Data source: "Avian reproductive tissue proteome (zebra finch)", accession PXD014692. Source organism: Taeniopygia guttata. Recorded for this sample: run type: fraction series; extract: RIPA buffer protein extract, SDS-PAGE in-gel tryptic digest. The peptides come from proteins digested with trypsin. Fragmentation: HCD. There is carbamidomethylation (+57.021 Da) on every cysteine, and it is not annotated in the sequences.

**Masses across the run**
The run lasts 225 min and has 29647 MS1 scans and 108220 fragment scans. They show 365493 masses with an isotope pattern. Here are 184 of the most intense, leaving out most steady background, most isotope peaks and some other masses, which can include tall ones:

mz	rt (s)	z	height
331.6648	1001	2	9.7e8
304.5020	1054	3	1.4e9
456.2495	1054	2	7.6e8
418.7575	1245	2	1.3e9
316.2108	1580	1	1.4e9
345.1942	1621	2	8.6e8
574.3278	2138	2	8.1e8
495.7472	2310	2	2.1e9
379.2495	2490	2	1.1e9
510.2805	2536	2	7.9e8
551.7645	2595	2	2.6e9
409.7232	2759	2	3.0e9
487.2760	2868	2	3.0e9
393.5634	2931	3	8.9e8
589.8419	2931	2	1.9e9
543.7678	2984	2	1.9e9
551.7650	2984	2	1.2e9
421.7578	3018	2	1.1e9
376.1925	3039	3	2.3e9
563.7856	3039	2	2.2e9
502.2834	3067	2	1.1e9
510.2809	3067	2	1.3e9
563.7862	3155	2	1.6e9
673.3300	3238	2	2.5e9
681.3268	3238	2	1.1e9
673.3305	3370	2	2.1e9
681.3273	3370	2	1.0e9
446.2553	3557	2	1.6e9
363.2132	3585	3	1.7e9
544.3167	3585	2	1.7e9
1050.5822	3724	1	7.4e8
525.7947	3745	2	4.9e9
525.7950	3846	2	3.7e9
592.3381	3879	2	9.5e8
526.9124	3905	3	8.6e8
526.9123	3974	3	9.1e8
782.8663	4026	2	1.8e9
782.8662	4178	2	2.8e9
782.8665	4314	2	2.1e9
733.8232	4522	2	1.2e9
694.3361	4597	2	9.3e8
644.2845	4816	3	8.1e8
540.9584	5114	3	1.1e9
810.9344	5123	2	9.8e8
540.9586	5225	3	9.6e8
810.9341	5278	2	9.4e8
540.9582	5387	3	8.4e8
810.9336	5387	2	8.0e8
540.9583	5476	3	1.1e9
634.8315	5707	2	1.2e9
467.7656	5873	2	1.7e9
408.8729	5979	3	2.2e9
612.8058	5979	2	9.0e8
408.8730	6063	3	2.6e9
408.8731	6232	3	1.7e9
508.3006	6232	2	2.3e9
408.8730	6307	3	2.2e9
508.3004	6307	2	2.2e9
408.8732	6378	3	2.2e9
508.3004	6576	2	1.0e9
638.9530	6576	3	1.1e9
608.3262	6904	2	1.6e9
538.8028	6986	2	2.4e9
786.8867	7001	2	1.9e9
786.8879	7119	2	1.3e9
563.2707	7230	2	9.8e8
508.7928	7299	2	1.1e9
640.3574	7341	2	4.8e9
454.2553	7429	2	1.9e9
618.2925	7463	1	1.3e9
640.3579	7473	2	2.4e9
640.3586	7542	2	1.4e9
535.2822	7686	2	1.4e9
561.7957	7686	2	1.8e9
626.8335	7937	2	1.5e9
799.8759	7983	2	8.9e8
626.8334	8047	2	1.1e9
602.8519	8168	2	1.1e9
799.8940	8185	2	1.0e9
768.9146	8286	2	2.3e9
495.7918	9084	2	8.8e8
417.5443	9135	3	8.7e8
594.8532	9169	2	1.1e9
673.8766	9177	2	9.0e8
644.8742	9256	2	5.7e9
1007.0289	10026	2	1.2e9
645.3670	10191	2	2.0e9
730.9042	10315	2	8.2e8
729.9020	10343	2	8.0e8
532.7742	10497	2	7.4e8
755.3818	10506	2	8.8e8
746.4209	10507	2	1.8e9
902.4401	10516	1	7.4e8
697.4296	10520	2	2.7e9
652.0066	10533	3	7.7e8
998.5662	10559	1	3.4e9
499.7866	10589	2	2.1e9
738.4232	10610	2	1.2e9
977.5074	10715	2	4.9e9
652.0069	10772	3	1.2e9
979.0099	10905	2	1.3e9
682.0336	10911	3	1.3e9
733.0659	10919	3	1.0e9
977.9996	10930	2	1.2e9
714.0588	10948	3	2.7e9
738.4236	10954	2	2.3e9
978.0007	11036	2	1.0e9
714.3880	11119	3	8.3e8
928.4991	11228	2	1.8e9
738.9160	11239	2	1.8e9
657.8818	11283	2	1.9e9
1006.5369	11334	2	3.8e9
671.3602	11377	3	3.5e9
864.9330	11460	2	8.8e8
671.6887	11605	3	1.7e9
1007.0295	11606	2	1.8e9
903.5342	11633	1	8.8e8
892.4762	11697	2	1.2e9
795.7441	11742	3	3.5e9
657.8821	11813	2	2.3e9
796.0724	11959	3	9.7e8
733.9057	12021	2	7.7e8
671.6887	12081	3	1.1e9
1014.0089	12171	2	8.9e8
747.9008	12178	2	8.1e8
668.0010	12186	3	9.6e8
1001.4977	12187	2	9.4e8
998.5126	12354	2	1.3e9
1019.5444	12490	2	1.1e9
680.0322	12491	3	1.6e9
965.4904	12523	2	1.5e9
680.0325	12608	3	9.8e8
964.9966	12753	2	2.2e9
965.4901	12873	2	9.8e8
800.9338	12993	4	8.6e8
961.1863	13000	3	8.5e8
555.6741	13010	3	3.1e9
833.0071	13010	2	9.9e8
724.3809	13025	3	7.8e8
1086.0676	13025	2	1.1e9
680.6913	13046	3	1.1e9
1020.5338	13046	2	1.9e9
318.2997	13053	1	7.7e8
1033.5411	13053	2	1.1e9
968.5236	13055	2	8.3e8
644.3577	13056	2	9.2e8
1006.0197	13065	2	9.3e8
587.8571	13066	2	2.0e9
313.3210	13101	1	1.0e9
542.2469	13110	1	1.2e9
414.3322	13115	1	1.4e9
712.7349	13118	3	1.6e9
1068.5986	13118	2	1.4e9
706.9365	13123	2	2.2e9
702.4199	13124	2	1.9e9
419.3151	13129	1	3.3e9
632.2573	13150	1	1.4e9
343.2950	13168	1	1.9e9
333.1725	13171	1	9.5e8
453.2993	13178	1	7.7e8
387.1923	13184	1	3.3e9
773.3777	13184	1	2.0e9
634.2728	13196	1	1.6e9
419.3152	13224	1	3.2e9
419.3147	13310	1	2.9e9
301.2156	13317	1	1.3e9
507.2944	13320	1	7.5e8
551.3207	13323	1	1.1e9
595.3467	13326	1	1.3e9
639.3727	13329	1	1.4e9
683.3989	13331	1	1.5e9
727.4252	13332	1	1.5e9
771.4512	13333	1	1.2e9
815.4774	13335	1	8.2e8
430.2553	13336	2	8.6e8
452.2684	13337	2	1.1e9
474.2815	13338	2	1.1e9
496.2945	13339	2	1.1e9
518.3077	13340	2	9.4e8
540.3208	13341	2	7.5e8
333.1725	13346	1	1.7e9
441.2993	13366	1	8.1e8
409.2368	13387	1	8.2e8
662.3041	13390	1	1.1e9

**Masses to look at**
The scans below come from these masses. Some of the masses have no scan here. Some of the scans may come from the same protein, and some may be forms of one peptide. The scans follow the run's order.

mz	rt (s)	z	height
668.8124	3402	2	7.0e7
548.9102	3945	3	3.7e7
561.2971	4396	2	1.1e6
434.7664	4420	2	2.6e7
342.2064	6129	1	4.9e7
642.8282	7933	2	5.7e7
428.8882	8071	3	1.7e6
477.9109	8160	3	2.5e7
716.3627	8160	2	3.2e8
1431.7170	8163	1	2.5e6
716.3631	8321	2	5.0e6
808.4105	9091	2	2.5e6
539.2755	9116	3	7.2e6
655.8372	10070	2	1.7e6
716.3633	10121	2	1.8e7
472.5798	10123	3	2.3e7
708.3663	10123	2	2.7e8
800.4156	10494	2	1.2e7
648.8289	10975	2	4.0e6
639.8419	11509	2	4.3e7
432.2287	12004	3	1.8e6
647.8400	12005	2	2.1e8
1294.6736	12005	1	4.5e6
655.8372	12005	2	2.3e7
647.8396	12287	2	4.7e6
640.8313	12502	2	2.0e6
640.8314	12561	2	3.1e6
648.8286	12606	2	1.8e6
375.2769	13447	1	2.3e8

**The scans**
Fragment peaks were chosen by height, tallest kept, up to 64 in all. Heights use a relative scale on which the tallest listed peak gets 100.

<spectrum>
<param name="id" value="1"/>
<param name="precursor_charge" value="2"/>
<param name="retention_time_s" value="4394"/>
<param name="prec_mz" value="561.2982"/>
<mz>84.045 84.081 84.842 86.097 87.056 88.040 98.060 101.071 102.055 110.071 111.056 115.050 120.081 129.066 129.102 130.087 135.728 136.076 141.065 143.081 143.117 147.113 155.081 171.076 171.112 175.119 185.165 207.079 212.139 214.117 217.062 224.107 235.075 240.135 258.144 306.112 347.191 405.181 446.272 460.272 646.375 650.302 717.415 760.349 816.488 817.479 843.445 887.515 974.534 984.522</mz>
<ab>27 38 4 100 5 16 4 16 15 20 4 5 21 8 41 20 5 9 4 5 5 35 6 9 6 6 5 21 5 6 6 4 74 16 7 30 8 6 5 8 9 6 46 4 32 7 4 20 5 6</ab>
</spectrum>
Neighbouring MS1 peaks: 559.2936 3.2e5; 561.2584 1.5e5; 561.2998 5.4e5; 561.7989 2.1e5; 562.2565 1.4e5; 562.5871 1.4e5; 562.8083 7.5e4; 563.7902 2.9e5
Call: M(+15.99)SAVASVLAEK (confidence 99%)
Ion assignments: {"y_1": 147.113, "y_3": 347.191, "y_4": 460.272, "y_6": 646.375, "y_7": 717.415, "y_8": 816.488, "y_9": 887.515, "y_10": 974.534, "b_2": 235.075, "b_3": 306.112, "b_4": 405.181, "y_1-H2O": 129.102, "y_1-NH3": 130.087, "y_2-H2O": 258.144, "b_2-CH4SO": 171.076, "b_2-H2O": 217.062, "a_2": 207.079, "AV-CO internal": 143.117, "AV internal": 171.112, "immonium E-H2O": 84.045, "immonium K-NH3": 84.081, "immonium L/I": 86.097, "immonium E": 102.055}

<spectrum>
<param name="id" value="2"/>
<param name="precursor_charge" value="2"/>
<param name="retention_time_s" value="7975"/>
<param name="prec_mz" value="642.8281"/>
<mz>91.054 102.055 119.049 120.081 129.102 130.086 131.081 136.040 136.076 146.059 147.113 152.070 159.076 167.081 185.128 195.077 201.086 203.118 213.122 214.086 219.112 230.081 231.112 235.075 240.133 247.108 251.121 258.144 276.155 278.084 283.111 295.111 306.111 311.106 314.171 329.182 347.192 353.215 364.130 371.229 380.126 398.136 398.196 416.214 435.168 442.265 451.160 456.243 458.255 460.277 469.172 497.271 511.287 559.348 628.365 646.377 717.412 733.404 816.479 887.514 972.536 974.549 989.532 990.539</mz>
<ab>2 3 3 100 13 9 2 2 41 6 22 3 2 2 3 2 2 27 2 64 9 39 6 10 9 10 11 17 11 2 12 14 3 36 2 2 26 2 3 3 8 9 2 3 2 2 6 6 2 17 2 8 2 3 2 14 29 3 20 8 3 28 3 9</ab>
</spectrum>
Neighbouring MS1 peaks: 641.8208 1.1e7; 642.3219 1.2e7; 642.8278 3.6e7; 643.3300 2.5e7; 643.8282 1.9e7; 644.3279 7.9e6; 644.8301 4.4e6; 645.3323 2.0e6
Against scan 1, the neutral mass is about 163.06 Da heavier. Recurring here: scan 1's y_1, y_3, y_4, y_6, y_7, y_8, y_9 and y_10. Shifted by that mass: scan 1's b_2 to 398.136 (b_3 here), b_3 to 469.172 (b_4 here).
Call: FM(+31.99)SAVASVLAEK (confidence 90%)
Ion assignments: {"y_1": 147.113, "y_2": 276.155, "y_3": 347.192, "y_4": 460.277, "y_5": 559.348, "y_6": 646.377, "y_7": 717.412, "y_8": 816.479, "y_9": 887.514, "y_10": 974.549, "b_2": 311.106, "b_3": 398.136, "b_4": 469.172, "y_1-H2O": 129.102, "y_1-NH3": 130.086, "y_2-H2O": 258.144, "y_3-H2O": 329.182, "y_4-H2O": 442.265, "y_6-H2O": 628.365, "b_3-H2O": 380.126, "b_4-H2O": 451.160, "a_2": 283.111, "SA-CO internal": 131.081, "SA internal": 159.076, "LA internal": 185.128, "AE internal": 201.086, "LAE internal": 314.171, "ASVL internal": 371.229, "immonium E": 102.055, "immonium F": 120.081}

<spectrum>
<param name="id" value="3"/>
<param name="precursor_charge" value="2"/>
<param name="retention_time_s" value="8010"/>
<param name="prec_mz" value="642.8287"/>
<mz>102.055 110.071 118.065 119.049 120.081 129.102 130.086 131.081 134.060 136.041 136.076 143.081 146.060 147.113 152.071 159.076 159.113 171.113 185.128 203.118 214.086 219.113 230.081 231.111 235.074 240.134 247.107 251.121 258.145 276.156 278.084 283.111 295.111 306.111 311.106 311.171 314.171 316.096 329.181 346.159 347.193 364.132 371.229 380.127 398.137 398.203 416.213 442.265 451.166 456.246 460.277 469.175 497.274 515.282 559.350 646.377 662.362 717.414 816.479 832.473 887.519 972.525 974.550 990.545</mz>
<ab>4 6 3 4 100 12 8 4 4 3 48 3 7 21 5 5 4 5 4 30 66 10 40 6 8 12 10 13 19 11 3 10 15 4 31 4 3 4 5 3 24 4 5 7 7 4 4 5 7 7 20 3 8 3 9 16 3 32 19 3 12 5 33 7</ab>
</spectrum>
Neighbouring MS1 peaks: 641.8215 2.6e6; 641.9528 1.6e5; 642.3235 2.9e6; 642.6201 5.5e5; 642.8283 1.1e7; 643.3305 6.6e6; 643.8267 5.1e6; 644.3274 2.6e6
The same precursor as scan 2. Shared peaks include that scan's y_3, y_4, y_5, y_6, y_7, y_8, y_9 and y_10.
Call: FM(+31.99)SAVASVLAEK (confidence 90%)
Ion assignments: {"y_1": 147.113, "y_2": 276.156, "y_3": 347.193, "y_4": 460.277, "y_5": 559.350, "y_6": 646.377, "y_7": 717.414, "y_8": 816.479, "y_9": 887.519, "y_10": 974.550, "b_2": 311.106, "b_3": 398.137, "b_4": 469.175, "y_1-H2O": 129.102, "y_1-NH3": 130.086, "y_2-H2O": 258.145, "y_3-H2O": 329.181, "y_4-H2O": 442.265, "b_3-H2O": 380.127, "b_4-H2O": 451.166, "a_2": 283.111, "SA-CO internal": 131.081, "SA internal": 159.076, "AV internal": 171.113, "LA internal": 185.128, "LAE internal": 314.171, "ASVL internal": 371.229, "immonium E": 102.055, "immonium F": 120.081}

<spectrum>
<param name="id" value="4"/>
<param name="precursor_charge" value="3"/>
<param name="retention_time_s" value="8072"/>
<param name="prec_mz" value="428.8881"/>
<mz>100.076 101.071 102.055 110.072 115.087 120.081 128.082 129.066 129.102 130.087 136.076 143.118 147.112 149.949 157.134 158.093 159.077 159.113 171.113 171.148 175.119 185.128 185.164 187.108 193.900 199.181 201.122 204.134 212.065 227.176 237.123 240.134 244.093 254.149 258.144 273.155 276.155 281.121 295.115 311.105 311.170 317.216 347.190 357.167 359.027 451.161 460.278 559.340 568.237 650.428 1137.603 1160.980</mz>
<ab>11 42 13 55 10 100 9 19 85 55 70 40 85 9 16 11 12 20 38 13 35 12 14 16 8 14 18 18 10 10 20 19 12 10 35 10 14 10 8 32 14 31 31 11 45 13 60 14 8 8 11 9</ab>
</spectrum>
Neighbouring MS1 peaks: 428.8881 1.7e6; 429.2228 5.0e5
Same neutral mass as scan 3, in a different charge state. Recurring here: that scan's b_2, y_1, y_2, y_3, y_4 and y_5.
Call: FM(+31.99)SAVASVLAEK (confidence 90%)
Ion assignments: {"y_1": 147.112, "y_2": 276.155, "y_3": 347.190, "y_4": 460.278, "y_5": 559.340, "y_11": 1137.603, "b_2": 311.105, "b_5": 568.237, "y_1-H2O": 129.102, "y_1-NH3": 130.087, "y_2-H2O": 258.144, "b_4-H2O": 451.161, "immonium E": 102.055, "immonium F": 120.081}

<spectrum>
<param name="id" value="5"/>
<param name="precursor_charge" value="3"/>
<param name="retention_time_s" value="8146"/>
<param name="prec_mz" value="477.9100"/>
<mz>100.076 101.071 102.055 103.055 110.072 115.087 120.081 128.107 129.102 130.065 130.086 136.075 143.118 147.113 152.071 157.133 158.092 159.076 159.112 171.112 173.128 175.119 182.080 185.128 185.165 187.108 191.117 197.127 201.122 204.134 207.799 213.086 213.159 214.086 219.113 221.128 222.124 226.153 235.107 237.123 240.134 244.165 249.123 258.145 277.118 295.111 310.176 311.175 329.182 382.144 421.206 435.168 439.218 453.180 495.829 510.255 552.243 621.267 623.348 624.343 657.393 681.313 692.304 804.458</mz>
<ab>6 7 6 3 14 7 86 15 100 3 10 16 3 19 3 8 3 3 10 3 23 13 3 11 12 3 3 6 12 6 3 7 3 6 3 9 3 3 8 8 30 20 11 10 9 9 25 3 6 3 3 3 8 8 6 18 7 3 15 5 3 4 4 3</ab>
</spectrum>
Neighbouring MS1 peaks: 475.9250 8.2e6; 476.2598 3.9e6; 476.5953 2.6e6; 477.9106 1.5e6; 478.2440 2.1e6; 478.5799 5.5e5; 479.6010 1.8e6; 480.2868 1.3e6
Call: FM(+15.99)SAVASVLAEKY (confidence 99%)
Ion assignments: {"y_1": 182.080, "y_2": 310.176, "y_3": 439.218, "y_4": 510.255, "b_2": 295.111, "b_3": 382.144, "b_4": 453.180, "b_5": 552.243, "y_3-H2O": 421.206, "b_4-H2O": 435.168, "b_7-H2O": 692.304, "SAV-H2O internal": 240.134, "SAV internal": 258.145, "AEK internal": 329.182, "immonium E": 102.055, "immonium F": 120.081, "immonium Y": 136.075}

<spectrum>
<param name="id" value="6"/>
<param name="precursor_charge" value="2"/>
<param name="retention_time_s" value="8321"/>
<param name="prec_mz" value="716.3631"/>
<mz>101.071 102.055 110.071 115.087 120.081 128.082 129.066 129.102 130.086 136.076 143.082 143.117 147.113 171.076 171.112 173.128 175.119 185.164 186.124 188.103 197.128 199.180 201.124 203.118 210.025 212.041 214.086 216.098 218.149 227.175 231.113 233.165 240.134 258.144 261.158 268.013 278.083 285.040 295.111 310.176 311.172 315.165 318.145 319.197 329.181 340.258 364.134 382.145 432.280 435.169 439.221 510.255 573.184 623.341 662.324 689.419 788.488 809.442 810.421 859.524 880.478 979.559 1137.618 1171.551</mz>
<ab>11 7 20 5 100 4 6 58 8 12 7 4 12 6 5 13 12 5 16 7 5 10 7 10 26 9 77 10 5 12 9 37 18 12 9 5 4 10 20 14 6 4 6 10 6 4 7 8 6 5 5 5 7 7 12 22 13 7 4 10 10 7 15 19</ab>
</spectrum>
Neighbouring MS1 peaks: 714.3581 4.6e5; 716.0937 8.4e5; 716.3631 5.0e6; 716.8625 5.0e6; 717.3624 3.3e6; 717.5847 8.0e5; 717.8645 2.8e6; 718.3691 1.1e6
Same neutral mass as scan 5, at another charge, but 3 min later. The peaks in common include that scan's b_2, b_3, y_2, y_3 and y_4.
Call: FM(+15.99)SAVASVLAEKY (confidence 99%)
Ion assignments: {"y_2": 310.176, "y_3": 439.221, "y_4": 510.255, "y_5": 623.341, "y_7": 809.442, "y_8": 880.478, "y_9": 979.559, "y_11": 1137.618, "b_2": 295.111, "b_3": 382.145, "b_2-CH4SO": 231.113, "b_3-CH4SO": 318.145, "b_3-H2O": 364.134, "b_4-H2O": 435.169, "SAV-H2O internal": 240.134, "SAV internal": 258.144, "AEK-H2O internal": 311.172, "AEK internal": 329.181, "immonium E": 102.055, "immonium F": 120.081, "immonium Y": 136.076}

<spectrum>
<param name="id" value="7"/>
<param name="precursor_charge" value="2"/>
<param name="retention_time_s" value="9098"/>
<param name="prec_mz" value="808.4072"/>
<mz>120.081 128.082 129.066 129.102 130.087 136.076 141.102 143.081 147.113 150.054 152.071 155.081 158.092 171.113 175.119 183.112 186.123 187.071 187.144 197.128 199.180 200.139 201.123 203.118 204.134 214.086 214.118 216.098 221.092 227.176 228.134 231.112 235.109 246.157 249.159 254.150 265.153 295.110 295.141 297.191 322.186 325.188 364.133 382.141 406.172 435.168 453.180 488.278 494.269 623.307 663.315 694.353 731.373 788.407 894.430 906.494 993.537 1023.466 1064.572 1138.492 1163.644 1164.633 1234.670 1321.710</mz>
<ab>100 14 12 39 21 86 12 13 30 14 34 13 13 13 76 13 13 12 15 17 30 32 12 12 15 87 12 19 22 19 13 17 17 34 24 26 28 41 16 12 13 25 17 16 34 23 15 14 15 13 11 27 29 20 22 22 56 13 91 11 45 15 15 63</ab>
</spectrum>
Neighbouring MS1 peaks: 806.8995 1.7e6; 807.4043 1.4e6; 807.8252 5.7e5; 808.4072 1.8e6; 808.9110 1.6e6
Compared with scan 6, the neutral mass is about 184.09 Da heavier. Shared peaks include that scan's b_2 and b_3. Moved by the same mass: that scan's y_2 to 494.269 (y_3 here), y_3 to 623.307 (y_4 here), y_4 to 694.353 (y_5 here), y_7 to 993.537 (y_8 here), y_8 to 1064.572 (y_9 here).
Call: FM(+15.99)SAVASVLAEK(+27.99)YR (confidence 90%)
Ion assignments: {"y_1": 175.119, "y_3": 494.269, "y_4": 623.307, "y_5": 694.353, "y_7": 906.494, "y_8": 993.537, "y_9": 1064.572, "y_10": 1163.644, "y_11": 1234.670, "y_12": 1321.710, "b_2": 295.110, "b_3": 382.141, "b_4": 453.180, "y_1-NH3": 158.092, "b_2-CH4SO": 231.112, "b_3-H2O": 364.133, "b_4-H2O": 435.168, "AV internal": 171.113, "immonium F": 120.081, "immonium Y": 136.076}

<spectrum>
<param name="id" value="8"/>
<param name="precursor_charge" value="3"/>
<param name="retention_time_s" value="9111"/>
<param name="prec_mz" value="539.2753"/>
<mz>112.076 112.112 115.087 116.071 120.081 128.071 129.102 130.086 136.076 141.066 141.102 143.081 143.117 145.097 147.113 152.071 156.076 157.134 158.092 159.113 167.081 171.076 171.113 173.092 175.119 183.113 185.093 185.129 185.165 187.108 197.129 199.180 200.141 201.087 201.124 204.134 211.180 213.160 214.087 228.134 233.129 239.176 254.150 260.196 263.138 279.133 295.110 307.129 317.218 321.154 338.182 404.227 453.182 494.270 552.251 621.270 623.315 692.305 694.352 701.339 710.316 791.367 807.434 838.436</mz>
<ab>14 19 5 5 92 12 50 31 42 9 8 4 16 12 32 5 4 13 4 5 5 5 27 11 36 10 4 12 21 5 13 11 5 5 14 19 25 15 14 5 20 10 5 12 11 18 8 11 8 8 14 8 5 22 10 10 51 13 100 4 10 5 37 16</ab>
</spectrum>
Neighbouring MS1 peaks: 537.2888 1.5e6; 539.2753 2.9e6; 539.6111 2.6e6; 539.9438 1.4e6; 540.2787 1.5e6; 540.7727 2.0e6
The same neutral mass as scan 7, at another charge and at about the same time. Shared peaks include that scan's b_2, b_4, y_1, y_3, y_4 and y_5.
Call: FM(+15.99)SAVASVLAEK(+27.99)YR (confidence 90%)
Ion assignments: {"y_1": 175.119, "y_2": 338.182, "y_3": 494.270, "y_4": 623.315, "y_5": 694.352, "y_6": 807.434, "y_6²⁺": 404.227, "b_2": 295.110, "b_4": 453.182, "b_5": 552.251, "b_7": 710.316, "y_1-NH3": 158.092, "y_2-NH3": 321.154, "b_7-H2O": 692.305, "b_8-H2O": 791.367, "AV-CO internal": 143.117, "LA-CO internal": 157.134, "SV-CO internal": 159.113, "AV internal": 171.113, "AE-CO internal": 173.092, "LA internal": 185.129, "VL-CO internal": 185.165, "SV internal": 187.108, "AE internal": 201.087, "VL internal": 213.160, "immonium F": 120.081, "immonium Y": 136.076}

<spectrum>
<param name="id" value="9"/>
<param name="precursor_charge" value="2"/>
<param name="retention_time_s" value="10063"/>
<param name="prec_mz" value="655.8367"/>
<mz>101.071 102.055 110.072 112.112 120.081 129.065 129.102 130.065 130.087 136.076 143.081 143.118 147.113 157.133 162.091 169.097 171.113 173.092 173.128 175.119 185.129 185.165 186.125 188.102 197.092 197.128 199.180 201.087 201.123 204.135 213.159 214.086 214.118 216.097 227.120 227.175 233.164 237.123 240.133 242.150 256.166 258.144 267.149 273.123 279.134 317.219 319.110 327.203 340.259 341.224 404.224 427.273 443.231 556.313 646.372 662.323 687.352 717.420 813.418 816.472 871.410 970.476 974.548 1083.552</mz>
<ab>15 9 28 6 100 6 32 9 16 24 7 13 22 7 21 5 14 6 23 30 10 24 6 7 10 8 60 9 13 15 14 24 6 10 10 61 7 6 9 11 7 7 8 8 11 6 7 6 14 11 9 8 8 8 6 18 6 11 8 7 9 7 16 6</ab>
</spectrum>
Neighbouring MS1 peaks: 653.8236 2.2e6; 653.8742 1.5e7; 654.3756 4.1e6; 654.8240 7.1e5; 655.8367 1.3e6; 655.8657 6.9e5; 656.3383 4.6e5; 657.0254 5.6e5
Call: (+42.01)-FM(+15.99)SAVASVLAEK (confidence 40%)
Ion assignments: {"y_1": 147.113, "y_6": 646.372, "y_7": 717.420, "y_8": 816.472, "y_10": 974.548, "y_1-H2O": 129.102, "y_1-NH3": 130.087, "y_2-H2O": 258.144, "b_2-CH4SO": 273.123, "b_2-H2O": 319.110, "a_1": 162.091, "AVA internal": 242.150, "immonium E": 102.055, "immonium F": 120.081}

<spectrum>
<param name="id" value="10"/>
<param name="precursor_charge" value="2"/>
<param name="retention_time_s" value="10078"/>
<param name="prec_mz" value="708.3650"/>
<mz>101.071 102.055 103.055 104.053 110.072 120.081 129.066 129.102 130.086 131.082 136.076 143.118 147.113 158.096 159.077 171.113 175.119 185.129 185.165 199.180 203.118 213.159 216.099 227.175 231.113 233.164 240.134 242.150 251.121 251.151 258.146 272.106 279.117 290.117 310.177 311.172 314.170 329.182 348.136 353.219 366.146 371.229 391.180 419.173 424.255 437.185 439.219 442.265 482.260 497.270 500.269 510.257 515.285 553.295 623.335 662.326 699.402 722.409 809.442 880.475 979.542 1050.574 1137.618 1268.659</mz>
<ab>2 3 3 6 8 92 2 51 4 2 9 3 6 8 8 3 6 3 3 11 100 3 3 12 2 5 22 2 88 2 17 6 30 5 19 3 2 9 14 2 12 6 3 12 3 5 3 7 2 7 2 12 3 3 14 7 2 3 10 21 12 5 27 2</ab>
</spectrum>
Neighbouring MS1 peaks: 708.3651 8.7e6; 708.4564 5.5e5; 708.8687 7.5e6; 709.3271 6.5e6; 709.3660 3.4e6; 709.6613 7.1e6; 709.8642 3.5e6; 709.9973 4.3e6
Compared with scan 5, the neutral mass is about 15.99 Da lighter. Recurring here: that scan's y_2, y_3 and y_4. Shifted by that mass: that scan's b_2 to 279.117, b_3 to 366.146, b_4 to 437.185.
Call: FMSAVASVLAEKY (confidence 99%)
Ion assignments: {"y_2": 310.177, "y_3": 439.219, "y_4": 510.257, "y_5": 623.335, "y_6": 722.409, "y_7": 809.442, "y_8": 880.475, "y_9": 979.542, "y_11": 1137.618, "y_12": 1268.659, "b_2": 279.117, "b_3": 366.146, "b_4": 437.185, "b_3-H2O": 348.136, "b_4-H2O": 419.173, "a_2": 251.121, "SA-CO internal": 131.082, "AV-CO internal": 143.118, "SA internal": 159.077, "AV internal": 171.113, "LA internal": 185.129, "VL-CO internal": 185.165, "VL internal": 213.159, "EK-H2O internal": 240.134, "AVA internal": 242.150, "EK internal": 258.146, "MSA-H2O internal": 272.106, "MSA internal": 290.117, "AEK-H2O internal": 311.172, "LAE internal": 314.170, "AEK internal": 329.182, "ASVL internal": 371.229, "LAEK internal": 442.265, "immonium E": 102.055, "immonium M": 104.053, "immonium F": 120.081, "immonium Y": 136.076}

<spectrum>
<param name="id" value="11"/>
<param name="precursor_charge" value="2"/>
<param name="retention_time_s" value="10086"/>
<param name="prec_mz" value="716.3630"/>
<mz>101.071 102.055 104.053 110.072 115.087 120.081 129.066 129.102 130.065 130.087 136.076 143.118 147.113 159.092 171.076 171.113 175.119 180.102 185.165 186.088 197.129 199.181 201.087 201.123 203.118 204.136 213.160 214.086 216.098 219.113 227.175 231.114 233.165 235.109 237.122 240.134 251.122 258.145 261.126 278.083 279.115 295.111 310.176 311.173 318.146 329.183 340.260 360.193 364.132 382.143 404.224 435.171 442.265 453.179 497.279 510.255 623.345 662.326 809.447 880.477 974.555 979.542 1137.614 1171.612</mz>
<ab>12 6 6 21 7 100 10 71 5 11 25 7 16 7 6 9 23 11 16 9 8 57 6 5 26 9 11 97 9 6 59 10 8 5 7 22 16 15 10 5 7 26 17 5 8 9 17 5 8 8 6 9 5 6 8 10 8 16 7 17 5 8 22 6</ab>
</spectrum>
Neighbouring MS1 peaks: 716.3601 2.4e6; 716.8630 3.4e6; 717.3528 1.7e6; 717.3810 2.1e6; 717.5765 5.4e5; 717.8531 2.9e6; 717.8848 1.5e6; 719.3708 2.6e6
Same precursor as scan 6, but 29 min later. The peaks in common include that scan's b_3, y_2, y_4, y_5, y_7, y_8, y_9 and y_11.
Call: FM(+15.99)SAVASVLAEKY (confidence 99%)
Ion assignments: {"y_2": 310.176, "y_4": 510.255, "y_5": 623.345, "y_7": 809.447, "y_8": 880.477, "y_9": 979.542, "y_11": 1137.614, "b_2": 295.111, "b_3": 382.143, "b_4": 453.179, "b_2-CH4SO": 231.114, "b_3-CH4SO": 318.146, "b_3-H2O": 364.132, "b_4-H2O": 435.171, "SAV-H2O internal": 240.134, "SAV internal": 258.145, "AEK-H2O internal": 311.173, "AEK internal": 329.183, "LAEK internal": 442.265, "immonium E": 102.055, "immonium M": 104.053, "immonium F": 120.081, "immonium Y": 136.076}

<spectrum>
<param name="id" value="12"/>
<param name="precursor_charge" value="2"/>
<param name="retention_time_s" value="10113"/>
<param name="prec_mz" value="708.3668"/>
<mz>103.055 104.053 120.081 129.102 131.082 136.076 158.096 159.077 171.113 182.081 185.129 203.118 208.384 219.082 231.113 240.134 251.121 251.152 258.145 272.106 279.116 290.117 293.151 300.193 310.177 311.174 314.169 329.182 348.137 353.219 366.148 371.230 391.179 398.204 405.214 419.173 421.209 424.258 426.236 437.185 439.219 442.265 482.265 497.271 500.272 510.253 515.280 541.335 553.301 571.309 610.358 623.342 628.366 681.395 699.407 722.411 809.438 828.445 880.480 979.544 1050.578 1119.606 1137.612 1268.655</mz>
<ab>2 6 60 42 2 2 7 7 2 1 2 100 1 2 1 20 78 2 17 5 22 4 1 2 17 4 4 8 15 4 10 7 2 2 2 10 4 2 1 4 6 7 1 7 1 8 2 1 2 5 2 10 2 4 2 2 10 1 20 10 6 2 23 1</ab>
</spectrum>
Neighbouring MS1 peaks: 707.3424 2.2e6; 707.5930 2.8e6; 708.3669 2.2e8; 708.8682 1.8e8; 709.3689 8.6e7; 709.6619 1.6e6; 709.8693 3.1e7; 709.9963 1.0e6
Same precursor as scan 10. The peaks in common include scan 10's y_4, y_5, y_6, y_7, y_8, y_9, y_11 and y_12.
Call: FMSAVASVLAEKY (confidence 99%)
Ion assignments: {"y_1": 182.081, "y_2": 310.177, "y_3": 439.219, "y_4": 510.253, "y_5": 623.342, "y_6": 722.411, "y_7": 809.438, "y_8": 880.480, "y_9": 979.544, "y_10": 1050.578, "y_11": 1137.612, "y_12": 1268.655, "b_2": 279.116, "b_3": 366.148, "b_4": 437.185, "y_2-NH3": 293.151, "y_3-H2O": 421.209, "y_11-H2O": 1119.606, "b_3-H2O": 348.137, "b_4-H2O": 419.173, "a_2": 251.121, "SA-CO internal": 131.082, "SA internal": 159.077, "AV internal": 171.113, "LA internal": 185.129, "MS internal": 219.082, "EK-H2O internal": 240.134, "EK internal": 258.145, "MSA-H2O internal": 272.106, "MSA internal": 290.117, "SVL internal": 300.193, "AEK-H2O internal": 311.174, "LAE internal": 314.169, "AEK internal": 329.182, "ASVL internal": 371.230, "LAEK internal": 442.265, "immonium M": 104.053, "immonium F": 120.081, "immonium Y": 136.076}

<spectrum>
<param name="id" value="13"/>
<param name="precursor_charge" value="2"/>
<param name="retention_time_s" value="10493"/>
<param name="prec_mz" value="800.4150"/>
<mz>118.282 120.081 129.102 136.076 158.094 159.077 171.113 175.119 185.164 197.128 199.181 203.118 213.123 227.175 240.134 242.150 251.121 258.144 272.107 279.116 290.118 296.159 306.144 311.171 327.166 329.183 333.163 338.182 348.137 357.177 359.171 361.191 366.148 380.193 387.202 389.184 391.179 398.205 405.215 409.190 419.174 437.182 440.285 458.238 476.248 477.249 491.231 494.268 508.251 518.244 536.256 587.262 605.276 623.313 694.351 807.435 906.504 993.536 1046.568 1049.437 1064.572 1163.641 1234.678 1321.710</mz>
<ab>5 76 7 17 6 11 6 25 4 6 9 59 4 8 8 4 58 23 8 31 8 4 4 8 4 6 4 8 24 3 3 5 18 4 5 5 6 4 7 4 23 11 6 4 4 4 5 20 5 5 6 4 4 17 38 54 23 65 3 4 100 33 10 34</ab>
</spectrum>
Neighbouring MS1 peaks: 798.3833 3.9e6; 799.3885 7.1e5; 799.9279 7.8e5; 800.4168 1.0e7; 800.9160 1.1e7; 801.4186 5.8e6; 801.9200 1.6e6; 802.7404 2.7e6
Against scan 7, this peptide measures about 15.98 Da lighter. The peaks in common include that scan's y_4, y_5, y_7, y_8, y_9, y_10, y_11 and y_12. Shifted by that mass: scan 7's b_3 to 366.148.
Call: FMSAVASVLAEK(+27.99)YR (confidence 90%)
Ion assignments: {"y_1": 175.119, "y_2": 338.182, "y_3": 494.268, "y_4": 623.313, "y_5": 694.351, "y_6": 807.435, "y_7": 906.504, "y_8": 993.536, "y_9": 1064.572, "y_10": 1163.641, "y_11": 1234.678, "y_12": 1321.710, "b_2": 279.116, "b_3": 366.148, "b_4": 437.182, "b_5": 536.256, "y_1-NH3": 158.094, "y_3-NH3": 477.249, "y_9-H2O": 1046.568, "b_3-H2O": 348.137, "b_4-H2O": 419.174, "b_5-H2O": 518.244, "a_2": 251.121, "a_4": 409.190, "SA internal": 159.077, "AV internal": 171.113, "SAV-H2O internal": 240.134, "AVA internal": 242.150, "SAV internal": 258.144, "MSA-H2O internal": 272.107, "MSA internal": 290.118, "SAVA internal": 329.183, "AEK(+27.99) internal": 357.177, "MSAV internal": 389.184, "immonium F": 120.081, "immonium Y": 136.076}

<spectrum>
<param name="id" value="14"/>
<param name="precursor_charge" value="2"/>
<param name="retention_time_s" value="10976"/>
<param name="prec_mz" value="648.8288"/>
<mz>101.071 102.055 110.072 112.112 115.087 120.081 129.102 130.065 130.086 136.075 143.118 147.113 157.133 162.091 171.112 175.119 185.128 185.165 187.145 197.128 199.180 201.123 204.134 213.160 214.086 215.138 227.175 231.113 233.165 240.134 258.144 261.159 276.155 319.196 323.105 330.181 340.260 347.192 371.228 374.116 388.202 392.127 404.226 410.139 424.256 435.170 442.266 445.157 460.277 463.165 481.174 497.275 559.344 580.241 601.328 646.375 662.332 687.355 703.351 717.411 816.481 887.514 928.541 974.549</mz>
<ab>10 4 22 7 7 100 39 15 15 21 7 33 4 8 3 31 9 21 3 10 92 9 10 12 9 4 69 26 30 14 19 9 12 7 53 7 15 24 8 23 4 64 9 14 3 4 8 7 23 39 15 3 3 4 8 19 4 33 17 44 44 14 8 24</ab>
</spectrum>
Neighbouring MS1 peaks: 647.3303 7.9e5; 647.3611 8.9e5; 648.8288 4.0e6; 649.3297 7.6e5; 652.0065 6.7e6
Relative to scan 1, the neutral mass is about 175.06 Da heavier. Shared peaks include scan 1's y_1, y_3, y_4, y_6, y_7, y_8, y_9 and y_10. Moved by the same mass: that scan's b_2 to 410.139 (b_3 here), b_3 to 481.174 (b_4 here), b_4 to 580.241 (b_5 here).
Call: (+27.99)-FM(+15.99)SAVASVLAEK (confidence 90%)
Ion assignments: {"y_1": 147.113, "y_2": 276.155, "y_3": 347.192, "y_4": 460.277, "y_5": 559.344, "y_6": 646.375, "y_7": 717.411, "y_8": 816.481, "y_9": 887.514, "y_10": 974.549, "b_2": 323.105, "b_3": 410.139, "b_4": 481.174, "b_5": 580.241, "y_1-H2O": 129.102, "y_1-NH3": 130.086, "y_2-H2O": 258.144, "y_4-H2O": 442.266, "b_3-H2O": 392.127, "b_4-H2O": 463.165, "AV-CO internal": 143.118, "LA-CO internal": 157.133, "AV internal": 171.112, "LA internal": 185.128, "VL-CO internal": 185.165, "VL internal": 213.160, "ASVL internal": 371.228, "immonium E": 102.055, "immonium F": 120.081}

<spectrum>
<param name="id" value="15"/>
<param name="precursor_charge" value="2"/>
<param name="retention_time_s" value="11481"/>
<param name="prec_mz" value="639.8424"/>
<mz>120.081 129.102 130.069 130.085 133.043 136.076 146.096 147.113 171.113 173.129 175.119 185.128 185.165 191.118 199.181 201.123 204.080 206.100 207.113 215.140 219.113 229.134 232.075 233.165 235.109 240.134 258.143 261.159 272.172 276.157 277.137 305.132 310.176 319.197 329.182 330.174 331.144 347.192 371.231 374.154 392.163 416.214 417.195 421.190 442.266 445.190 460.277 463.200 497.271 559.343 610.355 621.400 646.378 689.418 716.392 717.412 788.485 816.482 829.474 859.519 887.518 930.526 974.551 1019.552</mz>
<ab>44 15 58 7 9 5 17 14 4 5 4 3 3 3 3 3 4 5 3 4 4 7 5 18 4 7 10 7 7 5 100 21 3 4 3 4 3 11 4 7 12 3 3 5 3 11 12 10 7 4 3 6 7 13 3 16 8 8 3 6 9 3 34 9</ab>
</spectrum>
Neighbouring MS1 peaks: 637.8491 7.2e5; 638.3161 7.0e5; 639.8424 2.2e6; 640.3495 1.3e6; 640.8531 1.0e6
Compared with scan 2, this peptide measures about 5.97 Da lighter. The peaks in common include that scan's y_3, y_4, y_5, y_6, y_7, y_8, y_9 and y_10. Moved by the same mass: that scan's b_2 to 305.132, b_3 to 392.163, b_4 to 463.200.
Call: (+26.02)-FMSAVASVLAEK (confidence 85%)
Ion assignments: {"y_1": 147.113, "y_2": 276.157, "y_3": 347.192, "y_4": 460.277, "y_5": 559.343, "y_6": 646.378, "y_7": 717.412, "y_8": 816.482, "y_9": 887.518, "y_10": 974.551, "b_2": 305.132, "b_3": 392.163, "b_4": 463.200, "y_1-H2O": 129.102, "y_1-NH3": 130.085, "y_2-H2O": 258.143, "y_3-H2O": 329.182, "y_4-H2O": 442.266, "b_3-H2O": 374.154, "b_4-H2O": 445.190, "a_1": 146.096, "a_2": 277.137, "AV internal": 171.113, "LA internal": 185.128, "ASVL internal": 371.231, "immonium F": 120.081}

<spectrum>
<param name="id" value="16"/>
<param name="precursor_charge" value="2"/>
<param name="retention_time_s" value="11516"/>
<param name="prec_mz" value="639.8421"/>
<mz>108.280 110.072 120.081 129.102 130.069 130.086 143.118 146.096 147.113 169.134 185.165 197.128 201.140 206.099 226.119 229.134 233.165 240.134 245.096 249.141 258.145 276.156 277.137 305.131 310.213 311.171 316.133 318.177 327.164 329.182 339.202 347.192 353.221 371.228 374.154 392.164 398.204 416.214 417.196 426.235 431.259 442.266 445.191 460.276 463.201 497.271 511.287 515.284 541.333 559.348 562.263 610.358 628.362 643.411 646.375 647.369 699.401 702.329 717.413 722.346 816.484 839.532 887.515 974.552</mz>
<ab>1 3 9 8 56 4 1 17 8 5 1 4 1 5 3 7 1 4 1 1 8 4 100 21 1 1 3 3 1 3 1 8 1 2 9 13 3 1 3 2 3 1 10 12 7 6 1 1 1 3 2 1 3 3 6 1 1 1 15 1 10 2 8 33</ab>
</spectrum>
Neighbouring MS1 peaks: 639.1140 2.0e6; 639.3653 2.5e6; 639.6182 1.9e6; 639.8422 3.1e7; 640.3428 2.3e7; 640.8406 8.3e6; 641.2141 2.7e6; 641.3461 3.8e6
Same precursor as scan 15. The peaks in common include scan 15's y_3, y_4, y_5, y_6, y_7, y_8, y_9 and y_10.
Call: (+26.02)-FMSAVASVLAEK (confidence 85%)
Ion assignments: {"y_1": 147.113, "y_2": 276.156, "y_3": 347.192, "y_4": 460.276, "y_5": 559.348, "y_6": 646.375, "y_7": 717.413, "y_8": 816.484, "y_9": 887.515, "y_10": 974.552, "b_2": 305.131, "b_3": 392.164, "b_4": 463.201, "b_5": 562.263, "y_1-H2O": 129.102, "y_1-NH3": 130.086, "y_2-H2O": 258.145, "y_3-H2O": 329.182, "y_4-H2O": 442.266, "y_5-H2O": 541.333, "y_6-H2O": 628.362, "y_7-H2O": 699.401, "b_3-H2O": 374.154, "b_4-H2O": 445.191, "b_7-H2O": 702.329, "a_1": 146.096, "a_2": 277.137, "ASVL internal": 371.228, "immonium F": 120.081}

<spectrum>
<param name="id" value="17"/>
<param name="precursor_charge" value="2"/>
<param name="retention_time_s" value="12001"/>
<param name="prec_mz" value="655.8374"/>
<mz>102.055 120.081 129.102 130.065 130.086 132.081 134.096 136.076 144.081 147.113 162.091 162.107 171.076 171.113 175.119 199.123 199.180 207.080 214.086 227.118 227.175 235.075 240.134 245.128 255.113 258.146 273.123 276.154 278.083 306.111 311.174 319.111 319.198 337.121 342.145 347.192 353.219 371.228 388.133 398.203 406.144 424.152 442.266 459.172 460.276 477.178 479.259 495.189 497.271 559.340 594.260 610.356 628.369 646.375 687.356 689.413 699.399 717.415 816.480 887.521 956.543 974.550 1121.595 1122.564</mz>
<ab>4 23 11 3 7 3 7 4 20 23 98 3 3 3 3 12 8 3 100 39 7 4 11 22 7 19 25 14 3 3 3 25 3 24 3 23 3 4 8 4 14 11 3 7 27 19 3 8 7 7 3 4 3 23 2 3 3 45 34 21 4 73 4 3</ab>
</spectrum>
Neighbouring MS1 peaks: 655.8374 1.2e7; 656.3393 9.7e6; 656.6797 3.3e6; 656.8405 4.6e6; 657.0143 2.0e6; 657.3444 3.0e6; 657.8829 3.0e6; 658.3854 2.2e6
Relative to scan 14, the neutral mass is about 14.02 Da heavier. Recurring here: that scan's y_3, y_4, y_5, y_6, y_7, y_8, y_9 and y_10. Shifted by that mass: that scan's b_2 to 337.121, b_3 to 424.152, b_4 to 495.189, b_5 to 594.260.
Call: (+42.01)-FM(+15.99)SAVASVLAEK (confidence 85%)
Ion assignments: {"y_1": 147.113, "y_2": 276.154, "y_3": 347.192, "y_4": 460.276, "y_5": 559.340, "y_6": 646.375, "y_7": 717.415, "y_8": 816.480, "y_9": 887.521, "y_10": 974.550, "y_11": 1121.595, "b_2": 337.121, "b_3": 424.152, "b_4": 495.189, "b_5": 594.260, "y_1-H2O": 129.102, "y_1-NH3": 130.086, "y_2-H2O": 258.146, "y_4-H2O": 442.266, "y_6-H2O": 628.369, "y_7-H2O": 699.399, "y_10-H2O": 956.543, "y_10-NH3²⁺": 479.259, "b_2-CH4SO": 273.123, "b_2-H2O": 319.111, "b_3-H2O": 406.144, "b_4-H2O": 477.178, "a_1": 162.091, "AV internal": 171.113, "M(+15.99)S-CO internal": 207.080, "M(+15.99)S internal": 235.075, "M(+15.99)SA internal": 306.111, "ASVL internal": 371.228, "immonium E": 102.055, "immonium F": 120.081}

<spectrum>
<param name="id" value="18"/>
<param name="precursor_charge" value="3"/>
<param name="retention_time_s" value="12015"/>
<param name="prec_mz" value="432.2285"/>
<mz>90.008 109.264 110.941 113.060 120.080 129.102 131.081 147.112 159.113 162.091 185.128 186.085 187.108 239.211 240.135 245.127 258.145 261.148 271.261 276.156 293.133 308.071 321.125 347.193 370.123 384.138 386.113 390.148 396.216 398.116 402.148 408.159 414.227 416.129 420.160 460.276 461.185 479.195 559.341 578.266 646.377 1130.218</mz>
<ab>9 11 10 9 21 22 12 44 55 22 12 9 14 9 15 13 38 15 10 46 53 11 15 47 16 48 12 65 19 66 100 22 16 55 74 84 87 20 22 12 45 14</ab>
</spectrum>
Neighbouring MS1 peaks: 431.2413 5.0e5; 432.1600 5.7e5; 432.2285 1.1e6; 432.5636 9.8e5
Relative to scan 17, the neutral mass is about 16.00 Da lighter. Recurring here: scan 17's y_1, y_2, y_3, y_4, y_5 and y_6. Moved by the same mass: scan 17's b_2 to 321.125, b_3 to 408.159, b_4 to 479.195, b_5 to 578.266.
Call: (+42.01)-FMSAVASVLAEK (confidence 90%)
Ion assignments: {"y_1": 147.112, "y_2": 276.156, "y_3": 347.193, "y_4": 460.276, "y_5": 559.341, "y_6": 646.377, "b_2": 321.125, "b_3": 408.159, "b_4": 479.195, "b_5": 578.266, "y_1-H2O": 129.102, "y_2-H2O": 258.145, "b_3-H2O": 390.148, "b_4-H2O": 461.185, "a_1": 162.091, "a_2": 293.133, "SV-CO internal": 159.113, "LA internal": 185.128, "SV internal": 187.108, "immonium F": 120.080}

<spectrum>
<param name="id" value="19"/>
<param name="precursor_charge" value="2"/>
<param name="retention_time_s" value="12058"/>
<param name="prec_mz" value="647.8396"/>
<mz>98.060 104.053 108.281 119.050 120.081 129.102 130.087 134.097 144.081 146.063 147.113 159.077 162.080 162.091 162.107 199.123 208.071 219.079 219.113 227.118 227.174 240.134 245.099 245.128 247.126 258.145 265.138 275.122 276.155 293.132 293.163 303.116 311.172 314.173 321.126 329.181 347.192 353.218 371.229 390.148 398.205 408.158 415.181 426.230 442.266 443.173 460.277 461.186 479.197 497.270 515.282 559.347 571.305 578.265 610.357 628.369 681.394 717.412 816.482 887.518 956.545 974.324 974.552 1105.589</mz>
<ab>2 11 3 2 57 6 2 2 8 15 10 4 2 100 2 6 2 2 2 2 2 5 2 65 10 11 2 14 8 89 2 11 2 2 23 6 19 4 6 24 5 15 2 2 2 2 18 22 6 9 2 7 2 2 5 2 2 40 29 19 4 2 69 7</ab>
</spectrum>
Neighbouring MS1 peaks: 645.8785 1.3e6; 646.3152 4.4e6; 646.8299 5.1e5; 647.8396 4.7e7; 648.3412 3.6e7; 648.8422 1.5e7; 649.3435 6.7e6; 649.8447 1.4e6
Same neutral mass as scan 18, at another charge. Shared peaks include that scan's b_3, b_4, b_5, y_1, y_2, y_3, y_4 and y_5.
Call: (+42.01)-FMSAVASVLAEK (confidence 85%)
Ion assignments: {"y_1": 147.113, "y_2": 276.155, "y_3": 347.192, "y_4": 460.277, "y_5": 559.347, "y_7": 717.412, "y_8": 816.482, "y_9": 887.518, "y_10": 974.552, "y_11": 1105.589, "b_2": 321.126, "b_3": 408.158, "b_4": 479.197, "b_5": 578.265, "y_1-H2O": 129.102, "y_1-NH3": 130.087, "y_2-H2O": 258.145, "y_3-H2O": 329.181, "y_4-H2O": 442.266, "y_6-H2O": 628.369, "y_10-H2O": 956.545, "b_2-H2O": 303.116, "b_3-H2O": 390.148, "b_4-H2O": 461.186, "a_1": 162.091, "a_2": 293.132, "SA internal": 159.077, "MS internal": 219.079, "LAE internal": 314.173, "ASVL internal": 371.229, "immonium M": 104.053, "immonium F": 120.081}

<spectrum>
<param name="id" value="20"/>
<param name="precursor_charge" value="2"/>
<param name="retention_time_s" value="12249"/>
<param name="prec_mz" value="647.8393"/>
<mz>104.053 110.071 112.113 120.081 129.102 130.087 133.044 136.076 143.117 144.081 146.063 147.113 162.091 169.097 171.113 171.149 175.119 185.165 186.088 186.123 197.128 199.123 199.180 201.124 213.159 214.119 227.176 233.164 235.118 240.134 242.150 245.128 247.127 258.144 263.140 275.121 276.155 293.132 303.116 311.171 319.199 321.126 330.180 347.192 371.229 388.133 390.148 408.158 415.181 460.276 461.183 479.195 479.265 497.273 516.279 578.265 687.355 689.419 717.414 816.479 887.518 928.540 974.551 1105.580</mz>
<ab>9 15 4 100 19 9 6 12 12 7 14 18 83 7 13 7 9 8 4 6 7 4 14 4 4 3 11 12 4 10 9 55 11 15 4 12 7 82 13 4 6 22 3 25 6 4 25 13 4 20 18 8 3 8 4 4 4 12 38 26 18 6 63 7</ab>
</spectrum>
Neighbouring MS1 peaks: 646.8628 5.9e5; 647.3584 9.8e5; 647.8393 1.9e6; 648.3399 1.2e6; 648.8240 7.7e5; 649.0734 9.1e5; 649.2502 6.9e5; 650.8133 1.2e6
The same neutral mass as scan 18, at another charge, but 4 min later. Recurring here: scan 18's b_2, b_3, b_4, b_5, y_1, y_2, y_3 and y_4.
Call: (+42.01)-FMSAVASVLAEK (confidence 85%)
Ion assignments: {"y_1": 147.113, "y_2": 276.155, "y_3": 347.192, "y_4": 460.276, "y_7": 717.414, "y_8": 816.479, "y_9": 887.518, "y_10": 974.551, "b_2": 321.126, "b_3": 408.158, "b_4": 479.195, "b_5": 578.265, "y_1-H2O": 129.102, "y_1-NH3": 130.087, "y_2-H2O": 258.144, "y_10-NH3²⁺": 479.265, "b_2-H2O": 303.116, "b_3-H2O": 390.148, "b_4-H2O": 461.183, "a_1": 162.091, "a_2": 293.132, "AV-CO internal": 143.117, "AV internal": 171.113, "VL-CO internal": 185.165, "VL internal": 213.159, "AVA internal": 242.150, "ASVL internal": 371.229, "immonium M": 104.053, "immonium F": 120.081}

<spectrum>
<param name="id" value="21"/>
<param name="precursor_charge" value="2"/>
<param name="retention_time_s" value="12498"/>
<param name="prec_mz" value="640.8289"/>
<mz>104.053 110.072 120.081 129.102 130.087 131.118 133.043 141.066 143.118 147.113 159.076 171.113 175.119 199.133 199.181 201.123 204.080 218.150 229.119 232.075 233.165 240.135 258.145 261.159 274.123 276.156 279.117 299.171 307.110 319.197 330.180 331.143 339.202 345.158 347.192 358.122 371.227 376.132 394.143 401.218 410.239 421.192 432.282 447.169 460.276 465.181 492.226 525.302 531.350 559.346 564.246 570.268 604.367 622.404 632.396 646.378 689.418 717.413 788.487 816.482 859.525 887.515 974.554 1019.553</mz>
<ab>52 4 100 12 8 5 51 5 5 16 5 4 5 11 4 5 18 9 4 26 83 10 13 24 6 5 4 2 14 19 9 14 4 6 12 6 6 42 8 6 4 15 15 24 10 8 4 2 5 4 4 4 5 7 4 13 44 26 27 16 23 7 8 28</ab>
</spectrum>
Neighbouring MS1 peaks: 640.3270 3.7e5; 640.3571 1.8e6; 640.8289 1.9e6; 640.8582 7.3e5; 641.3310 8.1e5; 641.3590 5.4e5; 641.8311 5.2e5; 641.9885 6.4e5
Relative to scan 14, this peptide measures about 16.00 Da lighter. The peaks in common include scan 14's y_3, y_4, y_5, y_6, y_7, y_8, y_9 and y_10. Moved by the same mass: that scan's b_2 to 307.110, b_3 to 394.143, b_4 to 465.181, b_5 to 564.246.
Call: (+27.99)-FMSAVASVLAEK (confidence 90%)
Ion assignments: {"y_1": 147.113, "y_2": 276.156, "y_3": 347.192, "y_4": 460.276, "y_5": 559.346, "y_6": 646.378, "y_7": 717.413, "y_8": 816.482, "y_9": 887.515, "y_10": 974.554, "b_2": 307.110, "b_3": 394.143, "b_4": 465.181, "b_5": 564.246, "y_1-H2O": 129.102, "y_1-NH3": 130.087, "y_2-H2O": 258.145, "b_3-H2O": 376.132, "b_4-H2O": 447.169, "a_2": 279.117, "SA-H2O internal": 141.066, "AV-CO internal": 143.118, "SA internal": 159.076, "AV internal": 171.113, "ASVL internal": 371.227, "immonium M": 104.053, "immonium F": 120.081}

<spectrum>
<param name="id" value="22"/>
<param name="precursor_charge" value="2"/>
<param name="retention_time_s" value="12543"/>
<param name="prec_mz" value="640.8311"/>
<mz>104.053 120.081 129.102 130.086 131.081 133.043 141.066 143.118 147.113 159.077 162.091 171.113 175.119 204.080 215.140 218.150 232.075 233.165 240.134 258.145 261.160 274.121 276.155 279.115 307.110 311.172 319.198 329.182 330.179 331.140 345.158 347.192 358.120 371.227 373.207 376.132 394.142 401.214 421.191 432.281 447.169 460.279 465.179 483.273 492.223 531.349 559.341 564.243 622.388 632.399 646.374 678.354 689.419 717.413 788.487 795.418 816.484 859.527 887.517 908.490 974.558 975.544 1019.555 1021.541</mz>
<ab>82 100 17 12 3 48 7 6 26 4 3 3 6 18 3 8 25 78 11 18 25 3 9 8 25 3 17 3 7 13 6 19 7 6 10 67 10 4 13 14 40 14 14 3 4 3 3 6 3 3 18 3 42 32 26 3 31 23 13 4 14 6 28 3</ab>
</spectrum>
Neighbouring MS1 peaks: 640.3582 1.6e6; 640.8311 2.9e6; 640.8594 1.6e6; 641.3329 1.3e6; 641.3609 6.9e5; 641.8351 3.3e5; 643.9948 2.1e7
Same precursor as scan 21. The peaks in common include scan 21's y_3, y_4, y_5, y_6, y_7, y_8, y_9 and y_10.
Call: (+27.99)-FMSAVASVLAEK (confidence 90%)
Ion assignments: {"y_1": 147.113, "y_2": 276.155, "y_3": 347.192, "y_4": 460.279, "y_5": 559.341, "y_6": 646.374, "y_7": 717.413, "y_8": 816.484, "y_9": 887.517, "y_10": 974.558, "b_2": 307.110, "b_3": 394.142, "b_4": 465.179, "b_5": 564.243, "y_1-H2O": 129.102, "y_1-NH3": 130.086, "y_2-H2O": 258.145, "y_3-H2O": 329.182, "b_3-H2O": 376.132, "b_4-H2O": 447.169, "a_2": 279.115, "SA-CO internal": 131.081, "SA-H2O internal": 141.066, "AV-CO internal": 143.118, "SA internal": 159.077, "AV internal": 171.113, "ASVL internal": 371.227, "immonium M": 104.053, "immonium F": 120.081}

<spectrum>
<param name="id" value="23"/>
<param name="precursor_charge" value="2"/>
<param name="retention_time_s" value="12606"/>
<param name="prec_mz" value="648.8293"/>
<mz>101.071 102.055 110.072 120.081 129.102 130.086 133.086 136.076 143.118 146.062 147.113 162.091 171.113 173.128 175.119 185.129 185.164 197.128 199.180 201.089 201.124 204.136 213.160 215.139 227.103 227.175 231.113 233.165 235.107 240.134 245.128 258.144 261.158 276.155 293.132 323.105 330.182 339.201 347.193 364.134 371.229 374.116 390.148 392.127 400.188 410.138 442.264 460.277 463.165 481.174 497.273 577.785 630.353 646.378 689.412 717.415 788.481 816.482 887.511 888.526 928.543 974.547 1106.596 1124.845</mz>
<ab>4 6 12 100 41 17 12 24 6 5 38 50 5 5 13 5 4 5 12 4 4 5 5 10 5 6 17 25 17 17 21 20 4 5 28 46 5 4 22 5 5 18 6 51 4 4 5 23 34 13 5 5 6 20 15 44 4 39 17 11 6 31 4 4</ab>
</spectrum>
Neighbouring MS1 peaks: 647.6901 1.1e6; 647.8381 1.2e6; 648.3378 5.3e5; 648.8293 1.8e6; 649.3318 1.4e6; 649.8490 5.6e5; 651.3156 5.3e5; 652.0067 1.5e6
Same precursor as scan 14, but 27 min later. Shared peaks include scan 14's y_2, y_3, y_4, y_6, y_7, y_8, y_9 and y_10.
Call: (+27.99)-FM(+15.99)SAVASVLAEK (confidence 90%)
Ion assignments: {"y_1": 147.113, "y_2": 276.155, "y_3": 347.193, "y_4": 460.277, "y_6": 646.378, "y_7": 717.415, "y_8": 816.482, "y_9": 887.511, "y_10": 974.547, "b_2": 323.105, "b_3": 410.138, "b_4": 481.174, "y_1-H2O": 129.102, "y_1-NH3": 130.086, "y_2-H2O": 258.144, "y_4-H2O": 442.264, "b_3-H2O": 392.127, "b_4-H2O": 463.165, "AV-CO internal": 143.118, "AV internal": 171.113, "LA internal": 185.129, "VL-CO internal": 185.164, "AE internal": 201.089, "VL internal": 213.160, "ASVL internal": 371.229, "immonium E": 102.055, "immonium F": 120.081}

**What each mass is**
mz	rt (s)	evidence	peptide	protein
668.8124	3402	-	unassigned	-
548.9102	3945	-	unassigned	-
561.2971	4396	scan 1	M(+15.99)SAVASVLAEK	HBAD (or a close relative)
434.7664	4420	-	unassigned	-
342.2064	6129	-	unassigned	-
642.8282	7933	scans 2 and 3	FM(+31.99)SAVASVLAEK	HBAD (or a close relative)
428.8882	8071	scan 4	FM(+31.99)SAVASVLAEK	HBAD (or a close relative)
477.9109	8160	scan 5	FM(+15.99)SAVASVLAEKY	HBAD (or a close relative)
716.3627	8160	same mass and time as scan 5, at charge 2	FM(+15.99)SAVASVLAEKY	HBAD (or a close relative)
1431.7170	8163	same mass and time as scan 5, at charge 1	FM(+15.99)SAVASVLAEKY	HBAD (or a close relative)
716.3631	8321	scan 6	FM(+15.99)SAVASVLAEKY	HBAD (or a close relative)
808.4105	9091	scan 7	FM(+15.99)SAVASVLAEK(+27.99)YR	HBAD (or a close relative)
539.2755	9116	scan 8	FM(+15.99)SAVASVLAEK(+27.99)YR	HBAD (or a close relative)
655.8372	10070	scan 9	(+42.01)-FM(+15.99)SAVASVLAEK (only a guess)	HBAD (or a close relative), if the peptide is right
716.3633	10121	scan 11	FM(+15.99)SAVASVLAEKY	HBAD (or a close relative)
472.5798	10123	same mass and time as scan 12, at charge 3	FMSAVASVLAEKY	HBAD (or a close relative)
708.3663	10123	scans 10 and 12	FMSAVASVLAEKY	HBAD (or a close relative)
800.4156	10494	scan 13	FMSAVASVLAEK(+27.99)YR	HBAD (or a close relative)
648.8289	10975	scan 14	(+27.99)-FM(+15.99)SAVASVLAEK	HBAD (or a close relative)
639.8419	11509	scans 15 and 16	(+26.02)-FMSAVASVLAEK	HBAD (or a close relative)
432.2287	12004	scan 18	(+42.01)-FMSAVASVLAEK	HBAD (or a close relative)
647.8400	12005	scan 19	(+42.01)-FMSAVASVLAEK	HBAD (or a close relative)
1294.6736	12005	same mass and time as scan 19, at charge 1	(+42.01)-FMSAVASVLAEK	HBAD (or a close relative)
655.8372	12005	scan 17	(+42.01)-FM(+15.99)SAVASVLAEK	HBAD (or a close relative)
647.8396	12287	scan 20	(+42.01)-FMSAVASVLAEK	HBAD (or a close relative)
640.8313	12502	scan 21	(+27.99)-FMSAVASVLAEK	HBAD (or a close relative)
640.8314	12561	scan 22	(+27.99)-FMSAVASVLAEK	HBAD (or a close relative)
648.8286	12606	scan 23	(+27.99)-FM(+15.99)SAVASVLAEK	HBAD (or a close relative)
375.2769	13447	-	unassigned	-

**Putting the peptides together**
- Scans 1, 2, 3, 4, 5, 6, 7, 8, 10, 11, 12, 13, 14, 15, 16, 17, 18, 19, 20, 21, 22 and 23: 4 peptides of Hemoglobin alpha, subunit D (HBAD, B5FXM1). These scans cover residues 128-141 of its 141 residues. Scan 9 may belong here too.